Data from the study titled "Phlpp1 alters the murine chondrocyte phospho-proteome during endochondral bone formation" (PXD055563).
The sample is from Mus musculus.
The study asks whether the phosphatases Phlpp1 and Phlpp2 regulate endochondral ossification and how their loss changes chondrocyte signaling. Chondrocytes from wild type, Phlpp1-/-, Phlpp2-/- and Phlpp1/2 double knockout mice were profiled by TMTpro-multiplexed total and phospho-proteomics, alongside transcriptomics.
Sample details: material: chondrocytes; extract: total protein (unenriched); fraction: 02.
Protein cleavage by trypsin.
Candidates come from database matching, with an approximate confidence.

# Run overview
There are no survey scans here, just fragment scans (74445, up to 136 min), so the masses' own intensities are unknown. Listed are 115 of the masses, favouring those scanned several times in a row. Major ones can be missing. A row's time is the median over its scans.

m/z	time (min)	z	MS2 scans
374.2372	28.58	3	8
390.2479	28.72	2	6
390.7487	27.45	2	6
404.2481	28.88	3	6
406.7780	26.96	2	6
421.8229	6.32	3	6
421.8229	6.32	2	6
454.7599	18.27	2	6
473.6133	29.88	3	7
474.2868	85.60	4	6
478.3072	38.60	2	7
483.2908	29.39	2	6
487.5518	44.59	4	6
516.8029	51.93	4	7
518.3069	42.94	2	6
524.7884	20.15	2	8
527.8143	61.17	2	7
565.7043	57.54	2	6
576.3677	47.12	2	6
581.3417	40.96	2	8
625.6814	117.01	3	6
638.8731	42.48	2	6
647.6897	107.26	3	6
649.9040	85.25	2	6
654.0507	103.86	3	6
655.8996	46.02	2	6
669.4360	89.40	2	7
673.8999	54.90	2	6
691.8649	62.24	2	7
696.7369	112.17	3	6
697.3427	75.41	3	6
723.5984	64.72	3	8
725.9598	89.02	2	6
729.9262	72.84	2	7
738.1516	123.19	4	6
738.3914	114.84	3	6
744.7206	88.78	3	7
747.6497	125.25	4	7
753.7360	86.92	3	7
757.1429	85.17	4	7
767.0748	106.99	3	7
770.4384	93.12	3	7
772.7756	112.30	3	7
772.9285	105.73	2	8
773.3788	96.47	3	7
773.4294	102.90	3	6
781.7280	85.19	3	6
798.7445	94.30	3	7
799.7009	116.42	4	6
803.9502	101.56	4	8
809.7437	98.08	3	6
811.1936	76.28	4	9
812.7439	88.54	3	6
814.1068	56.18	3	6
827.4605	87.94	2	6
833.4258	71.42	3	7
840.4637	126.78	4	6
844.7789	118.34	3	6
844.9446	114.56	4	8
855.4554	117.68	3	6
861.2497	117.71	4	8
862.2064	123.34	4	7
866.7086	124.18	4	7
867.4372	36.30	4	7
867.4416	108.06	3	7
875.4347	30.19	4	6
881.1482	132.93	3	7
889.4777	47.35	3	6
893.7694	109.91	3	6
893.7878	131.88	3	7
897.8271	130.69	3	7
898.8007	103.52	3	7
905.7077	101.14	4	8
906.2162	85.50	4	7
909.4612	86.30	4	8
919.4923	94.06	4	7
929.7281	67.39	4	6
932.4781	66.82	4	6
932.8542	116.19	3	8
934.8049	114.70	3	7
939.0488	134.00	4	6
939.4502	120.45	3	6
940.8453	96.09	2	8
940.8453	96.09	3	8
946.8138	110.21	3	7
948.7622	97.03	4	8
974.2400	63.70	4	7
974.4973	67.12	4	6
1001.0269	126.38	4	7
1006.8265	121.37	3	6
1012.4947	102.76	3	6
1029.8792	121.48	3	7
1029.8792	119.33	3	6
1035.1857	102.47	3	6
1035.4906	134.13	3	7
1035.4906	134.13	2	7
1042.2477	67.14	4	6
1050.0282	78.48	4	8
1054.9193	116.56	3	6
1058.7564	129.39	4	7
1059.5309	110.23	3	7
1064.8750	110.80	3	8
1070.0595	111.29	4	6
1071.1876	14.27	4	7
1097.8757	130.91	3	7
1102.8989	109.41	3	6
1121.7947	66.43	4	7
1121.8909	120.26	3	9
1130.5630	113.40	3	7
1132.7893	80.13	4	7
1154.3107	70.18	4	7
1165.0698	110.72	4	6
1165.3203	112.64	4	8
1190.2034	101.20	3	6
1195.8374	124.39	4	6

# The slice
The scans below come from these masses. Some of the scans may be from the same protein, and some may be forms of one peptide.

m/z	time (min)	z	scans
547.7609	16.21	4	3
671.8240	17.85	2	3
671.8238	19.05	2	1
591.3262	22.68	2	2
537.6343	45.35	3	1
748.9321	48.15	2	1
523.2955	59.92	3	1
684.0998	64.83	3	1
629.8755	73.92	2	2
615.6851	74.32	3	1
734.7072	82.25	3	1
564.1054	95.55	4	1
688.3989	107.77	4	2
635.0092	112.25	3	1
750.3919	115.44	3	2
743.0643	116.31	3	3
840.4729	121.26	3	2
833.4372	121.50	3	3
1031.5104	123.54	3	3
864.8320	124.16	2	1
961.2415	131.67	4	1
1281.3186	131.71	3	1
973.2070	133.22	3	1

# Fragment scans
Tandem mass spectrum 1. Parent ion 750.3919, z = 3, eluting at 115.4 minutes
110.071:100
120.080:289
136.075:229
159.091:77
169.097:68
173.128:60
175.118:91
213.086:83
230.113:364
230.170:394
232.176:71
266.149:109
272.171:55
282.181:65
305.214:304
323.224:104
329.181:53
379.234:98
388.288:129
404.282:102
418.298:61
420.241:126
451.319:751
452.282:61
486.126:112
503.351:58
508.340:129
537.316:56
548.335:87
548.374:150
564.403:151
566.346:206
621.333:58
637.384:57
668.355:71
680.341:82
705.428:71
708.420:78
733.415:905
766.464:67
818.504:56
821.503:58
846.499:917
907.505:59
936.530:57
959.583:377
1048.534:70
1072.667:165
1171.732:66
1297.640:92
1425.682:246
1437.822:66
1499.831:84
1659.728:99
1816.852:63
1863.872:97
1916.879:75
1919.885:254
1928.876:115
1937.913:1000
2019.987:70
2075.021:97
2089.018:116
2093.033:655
Likeliest peptide: unidentified

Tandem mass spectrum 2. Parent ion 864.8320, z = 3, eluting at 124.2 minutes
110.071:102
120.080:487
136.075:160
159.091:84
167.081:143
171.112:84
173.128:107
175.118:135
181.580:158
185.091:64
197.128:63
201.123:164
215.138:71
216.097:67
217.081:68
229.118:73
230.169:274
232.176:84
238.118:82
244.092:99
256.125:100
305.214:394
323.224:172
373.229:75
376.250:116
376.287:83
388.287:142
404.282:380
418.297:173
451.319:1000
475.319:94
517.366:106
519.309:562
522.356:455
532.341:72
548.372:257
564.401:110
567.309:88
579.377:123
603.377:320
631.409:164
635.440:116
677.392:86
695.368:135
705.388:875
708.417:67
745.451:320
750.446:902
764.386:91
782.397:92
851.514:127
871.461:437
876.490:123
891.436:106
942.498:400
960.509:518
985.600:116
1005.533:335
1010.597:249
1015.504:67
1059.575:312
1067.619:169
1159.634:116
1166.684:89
Likeliest peptide: (tmtpro)-AVGAFLFGVSASQSLTDIAK(tmtpro) as its M+2 isotope
P(correct): 99%
Peak assignments:
120.080  immonium F
305.214  cleaved tag
376.250  b1
451.319  y1
475.319  b2
522.356  y2
532.341  b3
603.377  b4
635.440  y3
750.446  b5
851.514  y5
1010.597  b7
1067.619  b8
1166.684  b9

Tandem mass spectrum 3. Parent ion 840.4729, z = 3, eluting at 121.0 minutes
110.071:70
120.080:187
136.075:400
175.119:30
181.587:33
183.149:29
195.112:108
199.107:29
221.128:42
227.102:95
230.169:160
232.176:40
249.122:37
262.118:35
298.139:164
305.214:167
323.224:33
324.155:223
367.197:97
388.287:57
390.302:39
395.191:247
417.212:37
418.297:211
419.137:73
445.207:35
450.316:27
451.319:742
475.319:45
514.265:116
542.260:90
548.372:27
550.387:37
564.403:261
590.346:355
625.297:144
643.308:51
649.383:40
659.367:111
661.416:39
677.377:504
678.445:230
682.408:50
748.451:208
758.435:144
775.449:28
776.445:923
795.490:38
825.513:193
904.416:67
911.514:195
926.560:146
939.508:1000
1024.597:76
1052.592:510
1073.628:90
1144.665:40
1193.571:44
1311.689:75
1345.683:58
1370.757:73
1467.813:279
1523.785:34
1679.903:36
Likeliest peptide: (tmtpro)-LGDSVYLPPEAFTFNIK(tmtpro)
P(correct): 99%
Peak assignments:
120.080  immonium F
136.075  immonium Y
195.112  int. PP
199.107  int. PE-CO
221.128  int. FT-CO
227.102  int. PE
249.122  int. FT
262.118  int. FN
298.139  int. PEA
305.214  cleaved tag
324.155  int. PPE
390.302  a1
395.191  int. PPEA
418.297  b1
445.207  int. PEAF
451.319  y1
475.319  b2
542.260  int. PPEAF
564.403  y2
590.346  b3
643.308  int. PPEAFT
649.383  a4
659.367  b4-H2O
661.416  y3-NH3
677.377  b4
678.445  y3
748.451  a5
758.435  b5-H2O
776.445  b5
825.513  y4
911.514  a6
926.560  y5
939.508  b6
1024.597  a7
1052.592  b7
1073.628  y6
1144.665  y7
1370.757  y9
1467.813  y10

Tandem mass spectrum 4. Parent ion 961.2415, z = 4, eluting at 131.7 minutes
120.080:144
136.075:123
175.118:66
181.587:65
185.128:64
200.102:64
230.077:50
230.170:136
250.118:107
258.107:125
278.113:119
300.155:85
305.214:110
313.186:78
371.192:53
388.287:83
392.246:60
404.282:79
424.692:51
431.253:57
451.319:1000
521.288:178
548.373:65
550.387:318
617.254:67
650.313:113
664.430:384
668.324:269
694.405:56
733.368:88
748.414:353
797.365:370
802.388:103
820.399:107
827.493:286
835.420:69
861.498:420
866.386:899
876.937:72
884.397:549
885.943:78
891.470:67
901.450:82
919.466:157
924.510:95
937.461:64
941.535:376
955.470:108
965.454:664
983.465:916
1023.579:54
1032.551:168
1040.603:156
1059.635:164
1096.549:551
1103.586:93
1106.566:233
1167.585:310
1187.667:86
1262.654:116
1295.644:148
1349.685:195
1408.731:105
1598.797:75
Likeliest peptide: (tmtpro)-SEM(ox)ESVLAQLDNYGQQELADLFVNYNVK(tmtpro)
P(correct): 99%
Peak assignments:
120.080  immonium F
136.075  immonium Y
185.128  int. LA
200.102  int. AQ
230.077  int. DN
250.118  int. NY-CO
258.107  int. QE
278.113  int. NY
300.155  int. LAD
305.214  cleaved tag
313.186  int. LAQ
371.192  int. QEL
392.246  b1
451.319  y1
521.288  b2
550.387  y2
650.313  b3-H2O
664.430  y3
668.324  b3
733.368  b4-CH4SO
797.365  b4
820.399  b5-CH4SO
827.493  y4
866.386  b5-H2O
884.397  b5
919.466  b6-CH4SO
924.510  y5-NH3
941.535  y5
955.470  a6
965.454  b6-H2O
983.465  b6
1023.579  y6-NH3
1032.551  b7-CH4SO
1040.603  y6
1096.549  b7
1103.586  b8-CH4SO
1167.585  b8
1187.667  y7
1295.644  b9
1408.731  b10

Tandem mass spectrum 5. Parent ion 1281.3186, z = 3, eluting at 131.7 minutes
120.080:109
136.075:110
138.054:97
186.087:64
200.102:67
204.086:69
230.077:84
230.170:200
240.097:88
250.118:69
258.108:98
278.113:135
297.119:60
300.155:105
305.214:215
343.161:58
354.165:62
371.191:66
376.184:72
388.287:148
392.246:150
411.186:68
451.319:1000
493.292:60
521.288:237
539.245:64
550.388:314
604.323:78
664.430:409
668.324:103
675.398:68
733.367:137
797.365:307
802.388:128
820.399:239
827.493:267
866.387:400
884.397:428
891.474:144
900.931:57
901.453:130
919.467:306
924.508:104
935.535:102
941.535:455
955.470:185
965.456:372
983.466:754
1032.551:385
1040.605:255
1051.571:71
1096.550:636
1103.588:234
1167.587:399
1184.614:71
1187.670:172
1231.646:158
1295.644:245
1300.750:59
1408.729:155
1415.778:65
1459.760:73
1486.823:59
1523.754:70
Same neutral mass as scan 4, in a different charge state and at about the same time. The peaks in common include that scan's b10, y1, y2, y3, y4, y5, y6 and y7.
Likeliest peptide: (tmtpro)-SEM(ox)ESVLAQLDNYGQQELADLFVNYNVK(tmtpro)
P(correct): 99%
Peak assignments:
120.080  immonium F
136.075  immonium Y
186.087  int. GQ
200.102  int. AQ
230.077  int. DN
240.097  int. QE-H2O
250.118  int. NY-CO
258.108  int. QE
278.113  int. NY
300.155  int. LAD
305.214  cleaved tag
343.161  int. LDN
371.191  int. QEL
376.184  int. DLF
392.246  b1
451.319  y1
493.292  a2
521.288  b2
550.388  y2
604.323  b3-CH4SO
664.430  y3
668.324  b3
733.367  b4-CH4SO
797.365  b4
820.399  b5-CH4SO
827.493  y4
866.387  b5-H2O
884.397  b5
919.467  b6-CH4SO
924.508  y5-NH3
941.535  y5
955.470  a6
965.456  b6-H2O
983.466  b6
1032.551  b7-CH4SO
1040.605  y6
1096.550  b7
1103.588  b8-CH4SO
1167.587  b8
1187.670  y7
1231.646  b9-CH4SO
1295.644  b9
1300.750  y8
1408.729  b10
1415.778  y9
1459.760  b11-CH4SO
1486.823  y10
1523.754  b11

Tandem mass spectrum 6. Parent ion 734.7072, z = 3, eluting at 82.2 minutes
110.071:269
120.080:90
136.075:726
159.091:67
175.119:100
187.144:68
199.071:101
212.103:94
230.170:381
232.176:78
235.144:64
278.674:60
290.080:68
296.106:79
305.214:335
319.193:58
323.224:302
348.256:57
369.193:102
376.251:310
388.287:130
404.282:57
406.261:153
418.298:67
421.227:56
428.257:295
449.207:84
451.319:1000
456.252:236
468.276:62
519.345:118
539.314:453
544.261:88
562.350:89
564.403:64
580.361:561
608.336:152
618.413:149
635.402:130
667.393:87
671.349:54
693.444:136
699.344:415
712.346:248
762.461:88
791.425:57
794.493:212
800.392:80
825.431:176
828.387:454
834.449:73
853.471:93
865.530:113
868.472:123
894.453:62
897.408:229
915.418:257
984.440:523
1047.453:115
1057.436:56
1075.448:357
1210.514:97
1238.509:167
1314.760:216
Likeliest peptide: (tmtpro)-AYC(cam)ESC(cam)YVATLEK(tmtpro)
P(correct): 99%
Peak assignments:
136.075  immonium Y
290.080  int. C(cam)E
305.214  cleaved tag
348.256  a1
376.251  b1
451.319  y1
539.314  b2
562.350  y2-H2O
580.361  y2
671.349  a3
693.444  y3
699.344  b3
794.493  y4
800.392  a4
828.387  b4
865.530  y5
897.408  b5-H2O
915.418  b5
1047.453  a6
1057.436  b6-H2O
1075.448  b6
1210.514  a7
1238.509  b7

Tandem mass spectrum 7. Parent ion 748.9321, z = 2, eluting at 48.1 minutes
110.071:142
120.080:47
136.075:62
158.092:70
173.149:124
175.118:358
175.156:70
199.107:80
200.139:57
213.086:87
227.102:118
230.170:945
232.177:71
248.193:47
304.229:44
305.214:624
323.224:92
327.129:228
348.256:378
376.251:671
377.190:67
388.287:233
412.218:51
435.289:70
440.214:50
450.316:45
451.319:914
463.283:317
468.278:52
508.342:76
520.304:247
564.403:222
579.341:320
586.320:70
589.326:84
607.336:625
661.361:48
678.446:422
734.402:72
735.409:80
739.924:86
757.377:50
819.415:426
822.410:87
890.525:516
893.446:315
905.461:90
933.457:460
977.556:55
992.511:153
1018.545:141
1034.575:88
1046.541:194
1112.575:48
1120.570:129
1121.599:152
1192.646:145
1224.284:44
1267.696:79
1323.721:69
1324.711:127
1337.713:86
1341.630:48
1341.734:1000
Likeliest peptide: (tmtpro)-ASGSPDNIK(tmtpro)
P(correct): 99%
Peak assignments:
213.086  int. PD
305.214  cleaved tag
327.129  int. PDN
348.256  a1
376.251  b1
435.289  a2
440.214  int. PDNI
451.319  y1
463.283  b2
520.304  b3
564.403  y2
579.341  a4
589.326  b4-H2O
607.336  b4
678.446  y3
739.924  parent-H2O 2+
819.415  b6
890.525  y5
905.461  a7
933.457  b7
977.556  y6
1018.545  a8
1034.575  y7
1046.541  b8
1121.599  y8

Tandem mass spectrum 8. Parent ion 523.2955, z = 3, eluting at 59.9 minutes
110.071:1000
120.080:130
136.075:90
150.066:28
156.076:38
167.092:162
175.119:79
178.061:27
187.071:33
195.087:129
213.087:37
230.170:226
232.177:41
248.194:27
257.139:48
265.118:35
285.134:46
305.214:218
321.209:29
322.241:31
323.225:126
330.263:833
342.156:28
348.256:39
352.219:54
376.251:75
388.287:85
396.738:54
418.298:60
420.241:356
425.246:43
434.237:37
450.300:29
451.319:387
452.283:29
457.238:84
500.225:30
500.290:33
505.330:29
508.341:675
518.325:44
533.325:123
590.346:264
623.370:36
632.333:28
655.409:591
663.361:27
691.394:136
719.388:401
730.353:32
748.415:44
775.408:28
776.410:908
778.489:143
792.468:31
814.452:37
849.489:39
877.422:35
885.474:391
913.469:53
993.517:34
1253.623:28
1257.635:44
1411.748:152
Likeliest peptide: (tmtpro)-DLGEGHFGK(tmtpro)
P(correct): 99%
Peak assignments:
110.071  immonium H
120.080  immonium F
167.092  int. GH-CO
187.071  int. GE
195.087  int. GH
257.139  int. HF-CO
285.134  int. HF
305.214  cleaved tag
342.156  int. GHF
396.738  y4 2+
420.241  b1
425.246  y5 2+
451.319  y1
457.238  b6 2+
505.330  a2
508.341  y2
533.325  b2
590.346  b3
655.409  y3
691.394  a4
719.388  b4
748.415  a5
776.410  b5
792.468  y4
849.489  y5
885.474  a6
913.469  b6

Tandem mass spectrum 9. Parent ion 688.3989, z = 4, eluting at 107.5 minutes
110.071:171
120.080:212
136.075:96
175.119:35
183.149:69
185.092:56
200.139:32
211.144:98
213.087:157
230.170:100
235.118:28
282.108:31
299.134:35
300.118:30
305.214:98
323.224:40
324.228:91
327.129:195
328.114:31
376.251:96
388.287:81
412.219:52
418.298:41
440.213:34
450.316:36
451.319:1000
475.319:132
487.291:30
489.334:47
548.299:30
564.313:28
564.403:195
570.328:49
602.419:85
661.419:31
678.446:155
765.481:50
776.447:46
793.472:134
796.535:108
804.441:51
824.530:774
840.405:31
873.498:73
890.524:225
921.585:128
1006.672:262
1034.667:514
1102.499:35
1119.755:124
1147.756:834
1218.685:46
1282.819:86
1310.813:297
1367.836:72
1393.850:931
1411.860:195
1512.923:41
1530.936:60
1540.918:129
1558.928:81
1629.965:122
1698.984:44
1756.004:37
Against scan 7, the neutral mass is about 1253.72 Da heavier. The peaks in common include scan 7's b1, y1, y2, y3 and y5.
Likeliest peptide: (tmtpro)-AVVLHPLLYTFASGSPDNIK(tmtpro)
P(correct): 99%
Peak assignments:
110.071  immonium H
120.080  immonium F
136.075  immonium Y
183.149  int. PL-CO
185.092  int. SP
211.144  int. PL
213.087  int. PD
235.118  int. HP
282.108  int. SPD-H2O
300.118  int. SPD
305.214  cleaved tag
324.228  int. PLL
327.129  int. PDN
376.251  b1
440.213  int. PDNI
451.319  y1
475.319  b2
487.291  int. PLLY
564.403  y2
661.419  y3-NH3
678.446  y3
776.447  y4-NH3
793.472  y4
796.535  a5
824.530  b5
873.498  y5-NH3
890.524  y5
921.585  b6
1006.672  a7
1034.667  b7
1119.755  a8
1147.756  b8
1282.819  a9
1310.813  b9
1393.850  b10-H2O
1411.860  b10
1530.936  a11
1540.918  b11-H2O
1558.928  b11
1629.965  b12
1698.984  b13-H2O
1756.004  b14-H2O

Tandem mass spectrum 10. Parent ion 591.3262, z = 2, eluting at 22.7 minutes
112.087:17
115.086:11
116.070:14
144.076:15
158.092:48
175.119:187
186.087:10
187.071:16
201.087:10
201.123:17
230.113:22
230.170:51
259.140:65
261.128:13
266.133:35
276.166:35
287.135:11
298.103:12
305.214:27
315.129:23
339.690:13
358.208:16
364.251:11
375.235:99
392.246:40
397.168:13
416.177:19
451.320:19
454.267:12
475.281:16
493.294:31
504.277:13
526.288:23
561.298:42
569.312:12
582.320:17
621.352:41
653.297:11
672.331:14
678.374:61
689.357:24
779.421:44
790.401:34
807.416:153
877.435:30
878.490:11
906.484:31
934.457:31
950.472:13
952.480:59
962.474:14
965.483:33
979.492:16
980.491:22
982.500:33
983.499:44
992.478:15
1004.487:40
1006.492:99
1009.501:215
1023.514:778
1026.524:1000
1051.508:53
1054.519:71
Likeliest peptide: (tmtpro)-STQSPTTR
P(correct): 70%
Peak assignments:
112.087  immonium R-NH3
158.092  y1-NH3
175.119  y1
259.140  y2-NH3
276.166  y2
305.214  cleaved tag
364.251  a1
392.246  b1
475.281  b2-H2O
493.294  b2
561.298  y5
582.320  parent-H2O 2+
621.352  b3
672.331  y6-NH3
689.357  y6
790.401  y7
878.490  a6
906.484  b6

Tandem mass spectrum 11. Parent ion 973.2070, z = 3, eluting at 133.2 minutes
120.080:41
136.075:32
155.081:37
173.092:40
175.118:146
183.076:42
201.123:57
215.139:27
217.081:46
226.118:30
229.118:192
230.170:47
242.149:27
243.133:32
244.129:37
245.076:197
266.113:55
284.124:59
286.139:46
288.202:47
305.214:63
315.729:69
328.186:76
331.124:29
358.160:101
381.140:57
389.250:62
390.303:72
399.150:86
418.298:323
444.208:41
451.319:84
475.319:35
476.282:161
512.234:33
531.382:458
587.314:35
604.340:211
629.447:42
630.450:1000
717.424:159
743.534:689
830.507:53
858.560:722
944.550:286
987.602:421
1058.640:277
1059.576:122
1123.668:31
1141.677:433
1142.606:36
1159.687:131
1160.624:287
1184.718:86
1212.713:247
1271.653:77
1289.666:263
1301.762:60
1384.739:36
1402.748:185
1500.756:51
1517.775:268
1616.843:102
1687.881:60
Likeliest peptide: (tmtpro)-ILVLDEATAAVDLETDNLIQSTIR
P(correct): 99%
Peak assignments:
155.081  int. AT-H2O
173.092  int. AT
175.118  y1
201.123  int. LD-CO
215.139  int. TI
217.081  int. TD
226.118  int. ATA-H2O
229.118  int. LD
242.149  int. IQ
243.133  int. LE
244.129  int. ATA
245.076  int. DE
286.139  int. AVD
288.202  y2
305.214  cleaved tag
328.186  int. VLD
331.124  int. TDN
358.160  int. LDE
389.250  y3
390.303  a1
418.298  b1
444.208  int. TDNL
476.282  y4
531.382  b2
587.314  y5-NH3
604.340  y5
630.450  b3
717.424  y6
743.534  b4
830.507  y7
858.560  b5
944.550  y8
987.602  b6
1058.640  b7
1059.576  y9
1141.677  b8-H2O
1142.606  y10-H2O
1159.687  b8
1160.624  y10
1212.713  b9-H2O
1271.653  y11-H2O
1289.666  y11
1301.762  b10
1384.739  y12-H2O
1402.748  y12
1500.756  y13-NH3
1517.775  y13
1616.843  y14
1687.881  y15

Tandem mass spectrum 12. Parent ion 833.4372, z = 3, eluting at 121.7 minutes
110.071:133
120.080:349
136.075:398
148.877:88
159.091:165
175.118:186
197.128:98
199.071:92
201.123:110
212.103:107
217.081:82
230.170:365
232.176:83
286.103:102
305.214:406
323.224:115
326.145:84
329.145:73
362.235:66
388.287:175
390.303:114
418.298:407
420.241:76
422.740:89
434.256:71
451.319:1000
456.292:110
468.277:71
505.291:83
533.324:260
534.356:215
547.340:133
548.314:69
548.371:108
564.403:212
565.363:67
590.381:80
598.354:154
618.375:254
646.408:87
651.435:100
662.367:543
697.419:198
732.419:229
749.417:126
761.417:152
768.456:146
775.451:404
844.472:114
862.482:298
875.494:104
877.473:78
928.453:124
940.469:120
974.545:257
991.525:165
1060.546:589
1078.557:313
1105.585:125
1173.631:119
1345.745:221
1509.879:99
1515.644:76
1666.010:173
Likeliest peptide: (tmtpro)-LEDLSESIVNDFAYM(ox)K(tmtpro)
P(correct): 99%
Peak assignments:
120.080  immonium F
136.075  immonium Y
199.071  int. SE-H2O
201.123  int. LS
217.081  int. SE
305.214  cleaved tag
329.145  int. VND
390.303  a1
418.298  b1
451.319  y1
534.356  y2-CH4SO
547.340  b2
598.354  y2
662.367  b3
697.419  y3-CH4SO
761.417  y3
768.456  y4-CH4SO
775.451  b4
844.472  b5-H2O
862.482  b5
991.525  b6
1060.546  b7-H2O
1078.557  b7
1173.631  b8-H2O
Likely interfering peptide: (tmtpro)-IAQDLEMYGVNYFSIK(tmtpro) (3+, m/z 833.79): y2 564.403, y3 651.435, b4 732.419, b6 974.545, b7 1105.585

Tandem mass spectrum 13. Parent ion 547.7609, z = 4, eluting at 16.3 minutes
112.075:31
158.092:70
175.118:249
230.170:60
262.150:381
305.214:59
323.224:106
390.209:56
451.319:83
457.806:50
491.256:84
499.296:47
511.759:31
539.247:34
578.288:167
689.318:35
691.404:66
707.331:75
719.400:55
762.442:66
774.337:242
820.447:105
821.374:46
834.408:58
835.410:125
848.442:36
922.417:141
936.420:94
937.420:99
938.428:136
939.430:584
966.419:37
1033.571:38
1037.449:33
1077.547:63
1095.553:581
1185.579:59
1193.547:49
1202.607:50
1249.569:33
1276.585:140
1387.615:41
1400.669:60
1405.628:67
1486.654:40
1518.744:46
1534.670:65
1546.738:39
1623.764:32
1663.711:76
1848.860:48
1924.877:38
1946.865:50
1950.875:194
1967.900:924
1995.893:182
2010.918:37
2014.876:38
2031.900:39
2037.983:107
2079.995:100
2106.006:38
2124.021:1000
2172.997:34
Likeliest peptide: (tmtpro)-REEEM(ox)RDTNESTNTR
P(correct): 99%
Peak assignments:
158.092  y1-NH3
175.118  y1
305.214  cleaved tag
390.209  y3
491.256  y4
578.288  y5
689.318  y6-H2O
691.404  a3
707.331  y6
719.400  b3
820.447  a4
821.374  y7
848.442  b4
922.417  y8
1037.449  y9
1193.547  y10
1202.607  b7-CH4SO
1249.569  b7-NH3
1276.585  y11-CH4SO
1405.628  y12-CH4SO
1534.670  y13-CH4SO
1546.738  b10-CH4SO
1663.711  y14-CH4SO
1848.860  b13-CH4SO
1995.893  b14-H2O

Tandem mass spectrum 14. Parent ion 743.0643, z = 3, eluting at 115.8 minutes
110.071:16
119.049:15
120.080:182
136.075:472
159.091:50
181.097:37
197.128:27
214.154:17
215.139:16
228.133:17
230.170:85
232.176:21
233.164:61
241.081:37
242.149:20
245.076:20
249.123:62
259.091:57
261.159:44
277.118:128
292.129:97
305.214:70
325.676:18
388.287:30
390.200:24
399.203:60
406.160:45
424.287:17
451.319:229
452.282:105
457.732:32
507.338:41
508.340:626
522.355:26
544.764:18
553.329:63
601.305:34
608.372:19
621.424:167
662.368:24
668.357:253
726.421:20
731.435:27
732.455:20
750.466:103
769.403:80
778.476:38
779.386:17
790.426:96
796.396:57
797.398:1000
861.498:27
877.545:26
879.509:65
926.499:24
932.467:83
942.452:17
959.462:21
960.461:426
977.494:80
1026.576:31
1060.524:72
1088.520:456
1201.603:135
Likeliest peptide: (tmtpro)-FTDEYQLFEELGK(tmtpro)
P(correct): 99%
Peak assignments:
120.080  immonium F
136.075  immonium Y
214.154  int. QL-CO
233.164  int. LF-CO
241.081  int. EE-H2O
242.149  int. QL
245.076  int. DE
249.123  int. FE-CO
259.091  int. EE
261.159  int. LF
277.118  int. FE
292.129  int. YQ
305.214  cleaved tag
390.200  int. LFE
406.160  int. FEE
424.287  a1
451.319  y1
452.282  b1
508.340  y2
553.329  b2
621.424  y3
668.357  b3
732.455  y4-H2O
750.466  y4
769.403  a4
779.386  b4-H2O
797.398  b4
861.498  y5-H2O
879.509  y5
932.467  a5
942.452  b5-H2O
960.461  b5
1026.576  y6
1060.524  a6
1088.520  b6
1201.603  b7

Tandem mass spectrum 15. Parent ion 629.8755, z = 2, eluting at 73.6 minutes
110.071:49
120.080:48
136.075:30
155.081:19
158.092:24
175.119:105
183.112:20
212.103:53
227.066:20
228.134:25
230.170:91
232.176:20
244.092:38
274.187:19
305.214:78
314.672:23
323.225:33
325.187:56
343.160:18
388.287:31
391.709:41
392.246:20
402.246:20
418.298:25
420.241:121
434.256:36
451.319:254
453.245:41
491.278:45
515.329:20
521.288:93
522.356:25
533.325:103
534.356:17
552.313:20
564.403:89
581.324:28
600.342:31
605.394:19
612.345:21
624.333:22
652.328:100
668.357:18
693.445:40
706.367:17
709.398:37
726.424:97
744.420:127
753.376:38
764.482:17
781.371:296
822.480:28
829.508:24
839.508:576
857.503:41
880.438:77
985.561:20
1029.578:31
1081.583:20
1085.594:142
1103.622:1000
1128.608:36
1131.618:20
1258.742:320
Likeliest peptide: (tmtpro)-DLPNIQVR
P(correct): 99%
Peak assignments:
158.092  y1-NH3
175.119  y1
274.187  y2
305.214  cleaved tag
325.187  int. LPN
392.246  a1
402.246  y3
420.241  b1
453.245  int. PNIQ
515.329  y4
533.325  b2
552.313  int. PNIQV
612.345  y5-NH3
709.398  y6-NH3
726.424  y6
744.420  b4
822.480  y7-NH3
829.508  a5
839.508  y7
857.503  b5
985.561  b6
1258.742  parent
Likely interfering peptide: (tmtpro)-SEMEVQDAELK(tmtpro) (3+, m/z 629.67): y1 451.319, b2 521.288, y2 564.403, b3 652.328, y3 693.445, y4 764.482, b4 781.371, b5 880.438

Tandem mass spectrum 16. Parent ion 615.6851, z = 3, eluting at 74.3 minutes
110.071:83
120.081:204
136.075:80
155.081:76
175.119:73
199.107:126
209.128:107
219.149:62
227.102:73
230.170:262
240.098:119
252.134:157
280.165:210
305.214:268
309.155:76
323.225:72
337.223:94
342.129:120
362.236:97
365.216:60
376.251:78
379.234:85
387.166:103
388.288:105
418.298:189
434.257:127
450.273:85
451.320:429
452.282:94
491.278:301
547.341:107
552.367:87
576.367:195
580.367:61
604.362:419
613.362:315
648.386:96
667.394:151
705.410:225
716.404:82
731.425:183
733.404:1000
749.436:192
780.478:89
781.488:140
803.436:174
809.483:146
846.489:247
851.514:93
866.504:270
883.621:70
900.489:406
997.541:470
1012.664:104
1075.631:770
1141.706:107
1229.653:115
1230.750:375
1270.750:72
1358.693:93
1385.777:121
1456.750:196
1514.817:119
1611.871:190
Likeliest peptide: (tmtpro)-IETTVPPSTINVNR
P(correct): 99%
Peak assignments:
175.119  y1
305.214  cleaved tag
418.298  b1
547.341  b2
648.386  b3
716.404  y6
731.425  b4-H2O
749.436  b4
803.436  y7
900.489  y8
997.541  y9
Likely interfering peptide: (tmtpro)-EGLELPEDEEEK(tmtpro)K(tmtpro) (4+, m/z 615.09): y1 451.320, b2 491.278, b3 604.362, b4 733.404, b5 846.489, y2 883.621, y3 1012.664, y4 1141.706, y5 1270.750, y6 1385.777, y7 1514.817, y8 1611.871

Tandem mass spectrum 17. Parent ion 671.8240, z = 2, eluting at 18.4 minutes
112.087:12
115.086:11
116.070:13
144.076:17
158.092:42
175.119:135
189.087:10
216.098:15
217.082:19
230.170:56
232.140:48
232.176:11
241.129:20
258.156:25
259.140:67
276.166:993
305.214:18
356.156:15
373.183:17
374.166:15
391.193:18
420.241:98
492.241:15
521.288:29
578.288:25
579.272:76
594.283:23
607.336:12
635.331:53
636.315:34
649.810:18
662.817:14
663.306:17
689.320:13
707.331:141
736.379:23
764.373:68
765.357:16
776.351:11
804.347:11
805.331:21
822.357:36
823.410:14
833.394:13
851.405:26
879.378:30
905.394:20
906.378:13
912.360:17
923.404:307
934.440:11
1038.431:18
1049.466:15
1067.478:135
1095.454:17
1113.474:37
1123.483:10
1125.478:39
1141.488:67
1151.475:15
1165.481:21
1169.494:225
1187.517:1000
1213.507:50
Likeliest peptide: (tmtpro)-DTNESTN(deam)TR
P(correct): 99%
Peak assignments:
112.087  immonium R-NH3
158.092  y1-NH3
175.119  y1
189.087  int. ST
216.098  int. TN
217.082  int. ES
258.156  y2-H2O
259.140  y2-NH3
276.166  y2
305.214  cleaved tag
373.183  y3-H2O
374.166  y3-NH3
391.193  y3
420.241  b1
492.241  y4
521.288  b2
579.272  y5
607.336  a3
635.331  b3
662.817  parent-H2O 2+
663.306  parent-NH3 2+
736.379  a4
764.373  b4
804.347  y7-H2O
805.331  y7-NH3
822.357  y7
823.410  a5
833.394  b5-H2O
851.405  b5
905.394  y8-H2O
906.378  y8-NH3
923.404  y8
934.440  b6-H2O
1049.466  b7-H2O
1067.478  b7

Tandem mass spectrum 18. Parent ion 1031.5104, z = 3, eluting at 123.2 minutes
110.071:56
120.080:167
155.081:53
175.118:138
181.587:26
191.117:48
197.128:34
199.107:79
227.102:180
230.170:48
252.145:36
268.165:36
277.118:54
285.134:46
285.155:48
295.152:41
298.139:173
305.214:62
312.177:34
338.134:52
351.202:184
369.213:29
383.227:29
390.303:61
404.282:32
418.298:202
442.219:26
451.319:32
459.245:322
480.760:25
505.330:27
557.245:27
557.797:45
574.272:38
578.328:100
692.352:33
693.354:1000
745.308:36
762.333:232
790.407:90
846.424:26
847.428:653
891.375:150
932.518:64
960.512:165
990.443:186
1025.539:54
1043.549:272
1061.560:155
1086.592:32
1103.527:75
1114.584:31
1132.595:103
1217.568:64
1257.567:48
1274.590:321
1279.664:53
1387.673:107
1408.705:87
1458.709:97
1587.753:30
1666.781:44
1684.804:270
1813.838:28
Likeliest peptide: (tmtpro)-IC(cam)DPGLTAFEPEALGNLVEGMDFHR
P(correct): 99%
Peak assignments:
110.071  immonium H
120.080  immonium F
155.081  int. PG
175.118  y1
199.107  int. EP-CO
227.102  int. EP
268.165  int. PGL
277.118  int. FE
285.134  int. FH
285.155  int. LGN
295.152  y2-NH3
298.139  int. PEA
305.214  cleaved tag
312.177  y2
369.213  int. PGLT
390.303  a1
418.298  b1
442.219  y3-NH3
459.245  y3
557.245  y4-NH3
574.272  y4
578.328  b2
693.354  b3
745.308  y6-NH3
762.333  y6
790.407  b4
847.428  b5
891.375  y7
932.518  a6
960.512  b6
990.443  y8
1043.549  b7-H2O
1061.560  b7
1103.527  y9
1114.584  b8-H2O
1132.595  b8
1217.568  y10
1257.567  y11-NH3
1274.590  y11
1279.664  b9
1387.673  y12
1408.705  b10
1458.709  y13
1587.753  y14
1666.781  y15-H2O
1684.804  y15
1813.838  y16

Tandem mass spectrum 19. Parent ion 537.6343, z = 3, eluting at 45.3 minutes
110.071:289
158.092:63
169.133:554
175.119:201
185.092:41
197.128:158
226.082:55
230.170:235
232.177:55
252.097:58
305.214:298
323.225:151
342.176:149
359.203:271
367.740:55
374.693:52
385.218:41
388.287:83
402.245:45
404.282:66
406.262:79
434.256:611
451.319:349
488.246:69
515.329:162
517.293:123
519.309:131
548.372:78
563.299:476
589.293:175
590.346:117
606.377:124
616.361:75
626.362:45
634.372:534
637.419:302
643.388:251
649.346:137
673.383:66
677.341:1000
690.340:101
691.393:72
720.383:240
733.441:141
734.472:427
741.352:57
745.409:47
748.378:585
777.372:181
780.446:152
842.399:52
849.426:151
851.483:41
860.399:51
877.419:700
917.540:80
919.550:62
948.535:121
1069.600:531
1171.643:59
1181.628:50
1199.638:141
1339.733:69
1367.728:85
Likeliest peptide: (tmtpro)-EENAEPVSK(tmtpro)
P(correct): 99%
Peak assignments:
169.133  int. PV-CO
197.128  int. PV
305.214  cleaved tag
367.740  y4 2+
406.262  a1
434.256  b1
451.319  y1
563.299  b2
637.419  y3
649.346  a3
677.341  b3
720.383  a4
734.472  y4
748.378  b4
849.426  a5
860.399  b5-NH3
877.419  b5
Likely interfering peptide: (tmtpro)-ETVVTSTTEPSR (3+, m/z 537.62): y1 175.119, y3 359.203, y4 488.246, y5 589.293, b3 634.372, y6 690.340, b4 733.441, y7 777.372

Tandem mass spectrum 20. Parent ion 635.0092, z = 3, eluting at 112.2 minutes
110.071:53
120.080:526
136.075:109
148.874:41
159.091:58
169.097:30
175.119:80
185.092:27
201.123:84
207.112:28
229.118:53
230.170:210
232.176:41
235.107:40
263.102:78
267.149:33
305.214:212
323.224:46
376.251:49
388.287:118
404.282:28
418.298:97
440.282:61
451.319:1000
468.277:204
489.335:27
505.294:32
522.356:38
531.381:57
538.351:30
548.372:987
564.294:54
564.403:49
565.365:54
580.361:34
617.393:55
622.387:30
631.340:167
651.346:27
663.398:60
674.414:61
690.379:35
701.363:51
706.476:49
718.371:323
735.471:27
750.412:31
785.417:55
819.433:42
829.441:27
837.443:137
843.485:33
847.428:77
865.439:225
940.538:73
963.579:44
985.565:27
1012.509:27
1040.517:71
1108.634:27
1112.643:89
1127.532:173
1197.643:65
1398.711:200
Likeliest peptide: (tmtpro)-YYSFFDLDPK(tmtpro)
P(correct): 99%
Peak assignments:
120.080  immonium F
136.075  immonium Y
201.123  int. DL-CO
207.112  int. SF-CO
229.118  int. DL
235.107  int. SF
263.102  int. FD
305.214  cleaved tag
440.282  a1
451.319  y1
468.277  b1
548.372  y2
631.340  b2
663.398  y3
690.379  a3
718.371  b3
837.443  a4
847.428  b4-H2O
865.439  b4
1012.509  b5
1127.532  b6

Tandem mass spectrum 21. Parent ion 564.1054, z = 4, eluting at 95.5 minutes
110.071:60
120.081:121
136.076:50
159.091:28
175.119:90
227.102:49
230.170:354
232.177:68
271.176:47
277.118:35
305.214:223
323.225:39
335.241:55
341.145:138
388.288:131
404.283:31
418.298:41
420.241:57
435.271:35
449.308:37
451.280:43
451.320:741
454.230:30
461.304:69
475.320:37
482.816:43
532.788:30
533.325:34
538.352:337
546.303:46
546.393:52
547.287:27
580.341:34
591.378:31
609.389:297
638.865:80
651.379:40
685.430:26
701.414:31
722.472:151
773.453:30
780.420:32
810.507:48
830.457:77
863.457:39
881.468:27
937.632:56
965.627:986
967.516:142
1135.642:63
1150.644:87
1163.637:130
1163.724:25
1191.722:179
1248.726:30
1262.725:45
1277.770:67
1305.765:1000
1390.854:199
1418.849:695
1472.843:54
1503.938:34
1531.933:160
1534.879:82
Likeliest peptide: (tmtpro)-DLK(tmtpro)PENLLLASK(tmtpro)
P(correct): 99%
Peak assignments:
227.102  int. PE
305.214  cleaved tag
341.145  int. PEN
420.241  b1
451.320  y1
454.230  int. PENL
533.325  b2
538.352  y2
546.393  int. LK(tmtpro)
591.378  y3-H2O
609.389  y3
701.414  b7-NH3 2+
722.472  y4
937.632  a3
965.627  b3
1163.724  a5
1191.722  b5
1277.770  a6
1305.765  b6
1390.854  a7
1418.849  b7
1503.938  a8
1531.933  b8

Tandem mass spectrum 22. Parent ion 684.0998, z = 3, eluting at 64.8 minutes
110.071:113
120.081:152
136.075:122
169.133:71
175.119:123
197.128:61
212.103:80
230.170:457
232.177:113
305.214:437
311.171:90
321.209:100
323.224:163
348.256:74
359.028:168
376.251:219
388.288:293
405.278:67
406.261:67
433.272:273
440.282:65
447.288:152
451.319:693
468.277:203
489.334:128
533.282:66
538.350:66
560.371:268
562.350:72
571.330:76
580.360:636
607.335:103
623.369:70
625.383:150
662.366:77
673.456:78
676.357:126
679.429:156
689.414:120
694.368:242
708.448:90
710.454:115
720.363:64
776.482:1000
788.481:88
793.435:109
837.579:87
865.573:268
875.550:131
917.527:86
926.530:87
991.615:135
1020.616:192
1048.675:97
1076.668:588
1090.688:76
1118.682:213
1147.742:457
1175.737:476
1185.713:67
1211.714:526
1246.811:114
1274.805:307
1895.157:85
Likeliest peptide: (tmtpro)-QK(tmtpro)PNVVPVEK(tmtpro)
P(correct): 99%
Peak assignments:
305.214  cleaved tag
311.171  int. PNV
405.278  a1
433.272  b1
451.319  y1
562.350  y2-H2O
580.360  y2
679.429  y3
776.482  y4
837.579  a2
865.573  b2
875.550  y5
1048.675  a4
1076.668  b4
1147.742  a5
1175.737  b5
1185.713  y8
1246.811  a6
1274.805  b6

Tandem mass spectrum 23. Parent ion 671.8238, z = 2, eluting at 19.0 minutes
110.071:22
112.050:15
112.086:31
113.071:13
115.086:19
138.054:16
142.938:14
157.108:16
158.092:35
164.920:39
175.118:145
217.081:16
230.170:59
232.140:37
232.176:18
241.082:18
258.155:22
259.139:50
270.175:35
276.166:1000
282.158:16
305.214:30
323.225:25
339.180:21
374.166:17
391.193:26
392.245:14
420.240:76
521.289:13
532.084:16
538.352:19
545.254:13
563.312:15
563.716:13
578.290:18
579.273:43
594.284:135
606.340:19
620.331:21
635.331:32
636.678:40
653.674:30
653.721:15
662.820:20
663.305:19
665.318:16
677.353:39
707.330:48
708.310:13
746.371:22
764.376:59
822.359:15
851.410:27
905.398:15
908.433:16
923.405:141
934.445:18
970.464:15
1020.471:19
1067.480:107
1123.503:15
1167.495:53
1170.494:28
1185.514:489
Same precursor as scan 17. Shared peaks include scan 17's b5, b7, y1, y2, y3, y5, y7 and y8.
Likeliest peptide: (tmtpro)-DTNESTN(deam)TR
P(correct): 99%
Peak assignments:
112.086  immonium R-NH3
157.108  y1-H2O
158.092  y1-NH3
175.118  y1
217.081  int. ES
258.155  y2-H2O
259.139  y2-NH3
276.166  y2
305.214  cleaved tag
374.166  y3-NH3
391.193  y3
392.245  a1
420.240  b1
521.289  b2
579.273  y5
635.331  b3
662.820  parent-H2O 2+
663.305  parent-NH3 2+
708.310  y6
764.376  b4
822.359  y7
851.410  b5
905.398  y8-H2O
923.405  y8
934.445  b6-H2O
1067.480  b7

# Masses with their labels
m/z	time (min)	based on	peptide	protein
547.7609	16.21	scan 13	(tmtpro)-REEEM(ox)RDTNESTNTR	Tmed10
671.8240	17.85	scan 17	(tmtpro)-DTNESTN(deam)TR	Tmed10
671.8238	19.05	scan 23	(tmtpro)-DTNESTN(deam)TR	Tmed10
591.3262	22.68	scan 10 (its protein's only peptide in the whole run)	(tmtpro)-STQSPTTR (uncertain)	Osm, if the peptide is right (rests on one peptide)
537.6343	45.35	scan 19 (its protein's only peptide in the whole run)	(tmtpro)-EENAEPVSK(tmtpro)	Faf1 (rests on one peptide)
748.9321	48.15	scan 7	(tmtpro)-ASGSPDNIK(tmtpro)	Plrg1
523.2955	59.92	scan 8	(tmtpro)-DLGEGHFGK(tmtpro)	Jak1 (or a close relative)
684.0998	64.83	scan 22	(tmtpro)-QK(tmtpro)PNVVPVEK(tmtpro)	Jak1
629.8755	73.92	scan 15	(tmtpro)-DLPNIQVR	Dnmt1
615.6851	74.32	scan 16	(tmtpro)-IETTVPPSTINVNR	Dnmt1
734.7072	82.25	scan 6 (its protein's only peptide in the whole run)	(tmtpro)-AYC(cam)ESC(cam)YVATLEK(tmtpro)	Trip6 (rests on one peptide)
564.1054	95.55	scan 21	(tmtpro)-DLK(tmtpro)PENLLLASK(tmtpro)	Camk2d (or a close relative)
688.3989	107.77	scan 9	(tmtpro)-AVVLHPLLYTFASGSPDNIK(tmtpro)	Plrg1
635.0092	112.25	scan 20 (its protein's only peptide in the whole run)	(tmtpro)-YYSFFDLDPK(tmtpro)	Fermt3 (rests on one peptide)
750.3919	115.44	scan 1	no label	-
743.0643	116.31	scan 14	(tmtpro)-FTDEYQLFEELGK(tmtpro)	Camk2d
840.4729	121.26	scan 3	(tmtpro)-LGDSVYLPPEAFTFNIK(tmtpro)	Dnmt1
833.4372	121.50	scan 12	(tmtpro)-LEDLSESIVNDFAYM(ox)K(tmtpro)	Tmed10
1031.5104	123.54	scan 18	(tmtpro)-IC(cam)DPGLTAFEPEALGNLVEGMDFHR	Camk2d
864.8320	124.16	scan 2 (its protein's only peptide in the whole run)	(tmtpro)-AVGAFLFGVSASQSLTDIAK(tmtpro) as its M+2 isotope	Plpp1 (rests on one peptide)
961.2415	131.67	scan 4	(tmtpro)-SEM(ox)ESVLAQLDNYGQQELADLFVNYNVK(tmtpro)	Gars1
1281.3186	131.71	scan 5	(tmtpro)-SEM(ox)ESVLAQLDNYGQQELADLFVNYNVK(tmtpro)	Gars1
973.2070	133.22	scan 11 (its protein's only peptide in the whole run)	(tmtpro)-ILVLDEATAAVDLETDNLIQSTIR	Abcc1 (rests on one peptide)

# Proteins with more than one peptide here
- Scans 3, 15 and 16: 3 peptides of DNA (cytosine-5)-methyltransferase 1 (Dnmt1, P13864). These scans cover residues 537-550, 939-955 and 1441-1448 of its 1620 residues.
- Scans 7 and 9: 2 peptides of Pleiotropic regulator 1 (Plrg1, Q922V4). These scans cover residues 376-395 of its 513 residues.
- Scans 8 and 22: 2 peptides of Tyrosine-protein kinase JAK1 (Jak1, P52332). These scans cover residues 326-335 and 879-887 of its 1153 residues. 1 of the peptides could also come from a close relative.
- Scans 12, 13, 17 and 23: 3 peptides of Transmembrane emp24 domain-containing protein 10 (Tmed10, Q9D1D4). These scans cover residues 154-169 and 171-185 of its 219 residues.
- Scans 14, 18 and 21: 3 peptides of Calcium/calmodulin-dependent protein kinase type II subunit delta (Camk2d, Q6PHZ2). These scans cover residues 10-22, 136-147 and 372-396 of its 499 residues. 1 of the peptides could also come from a close relative.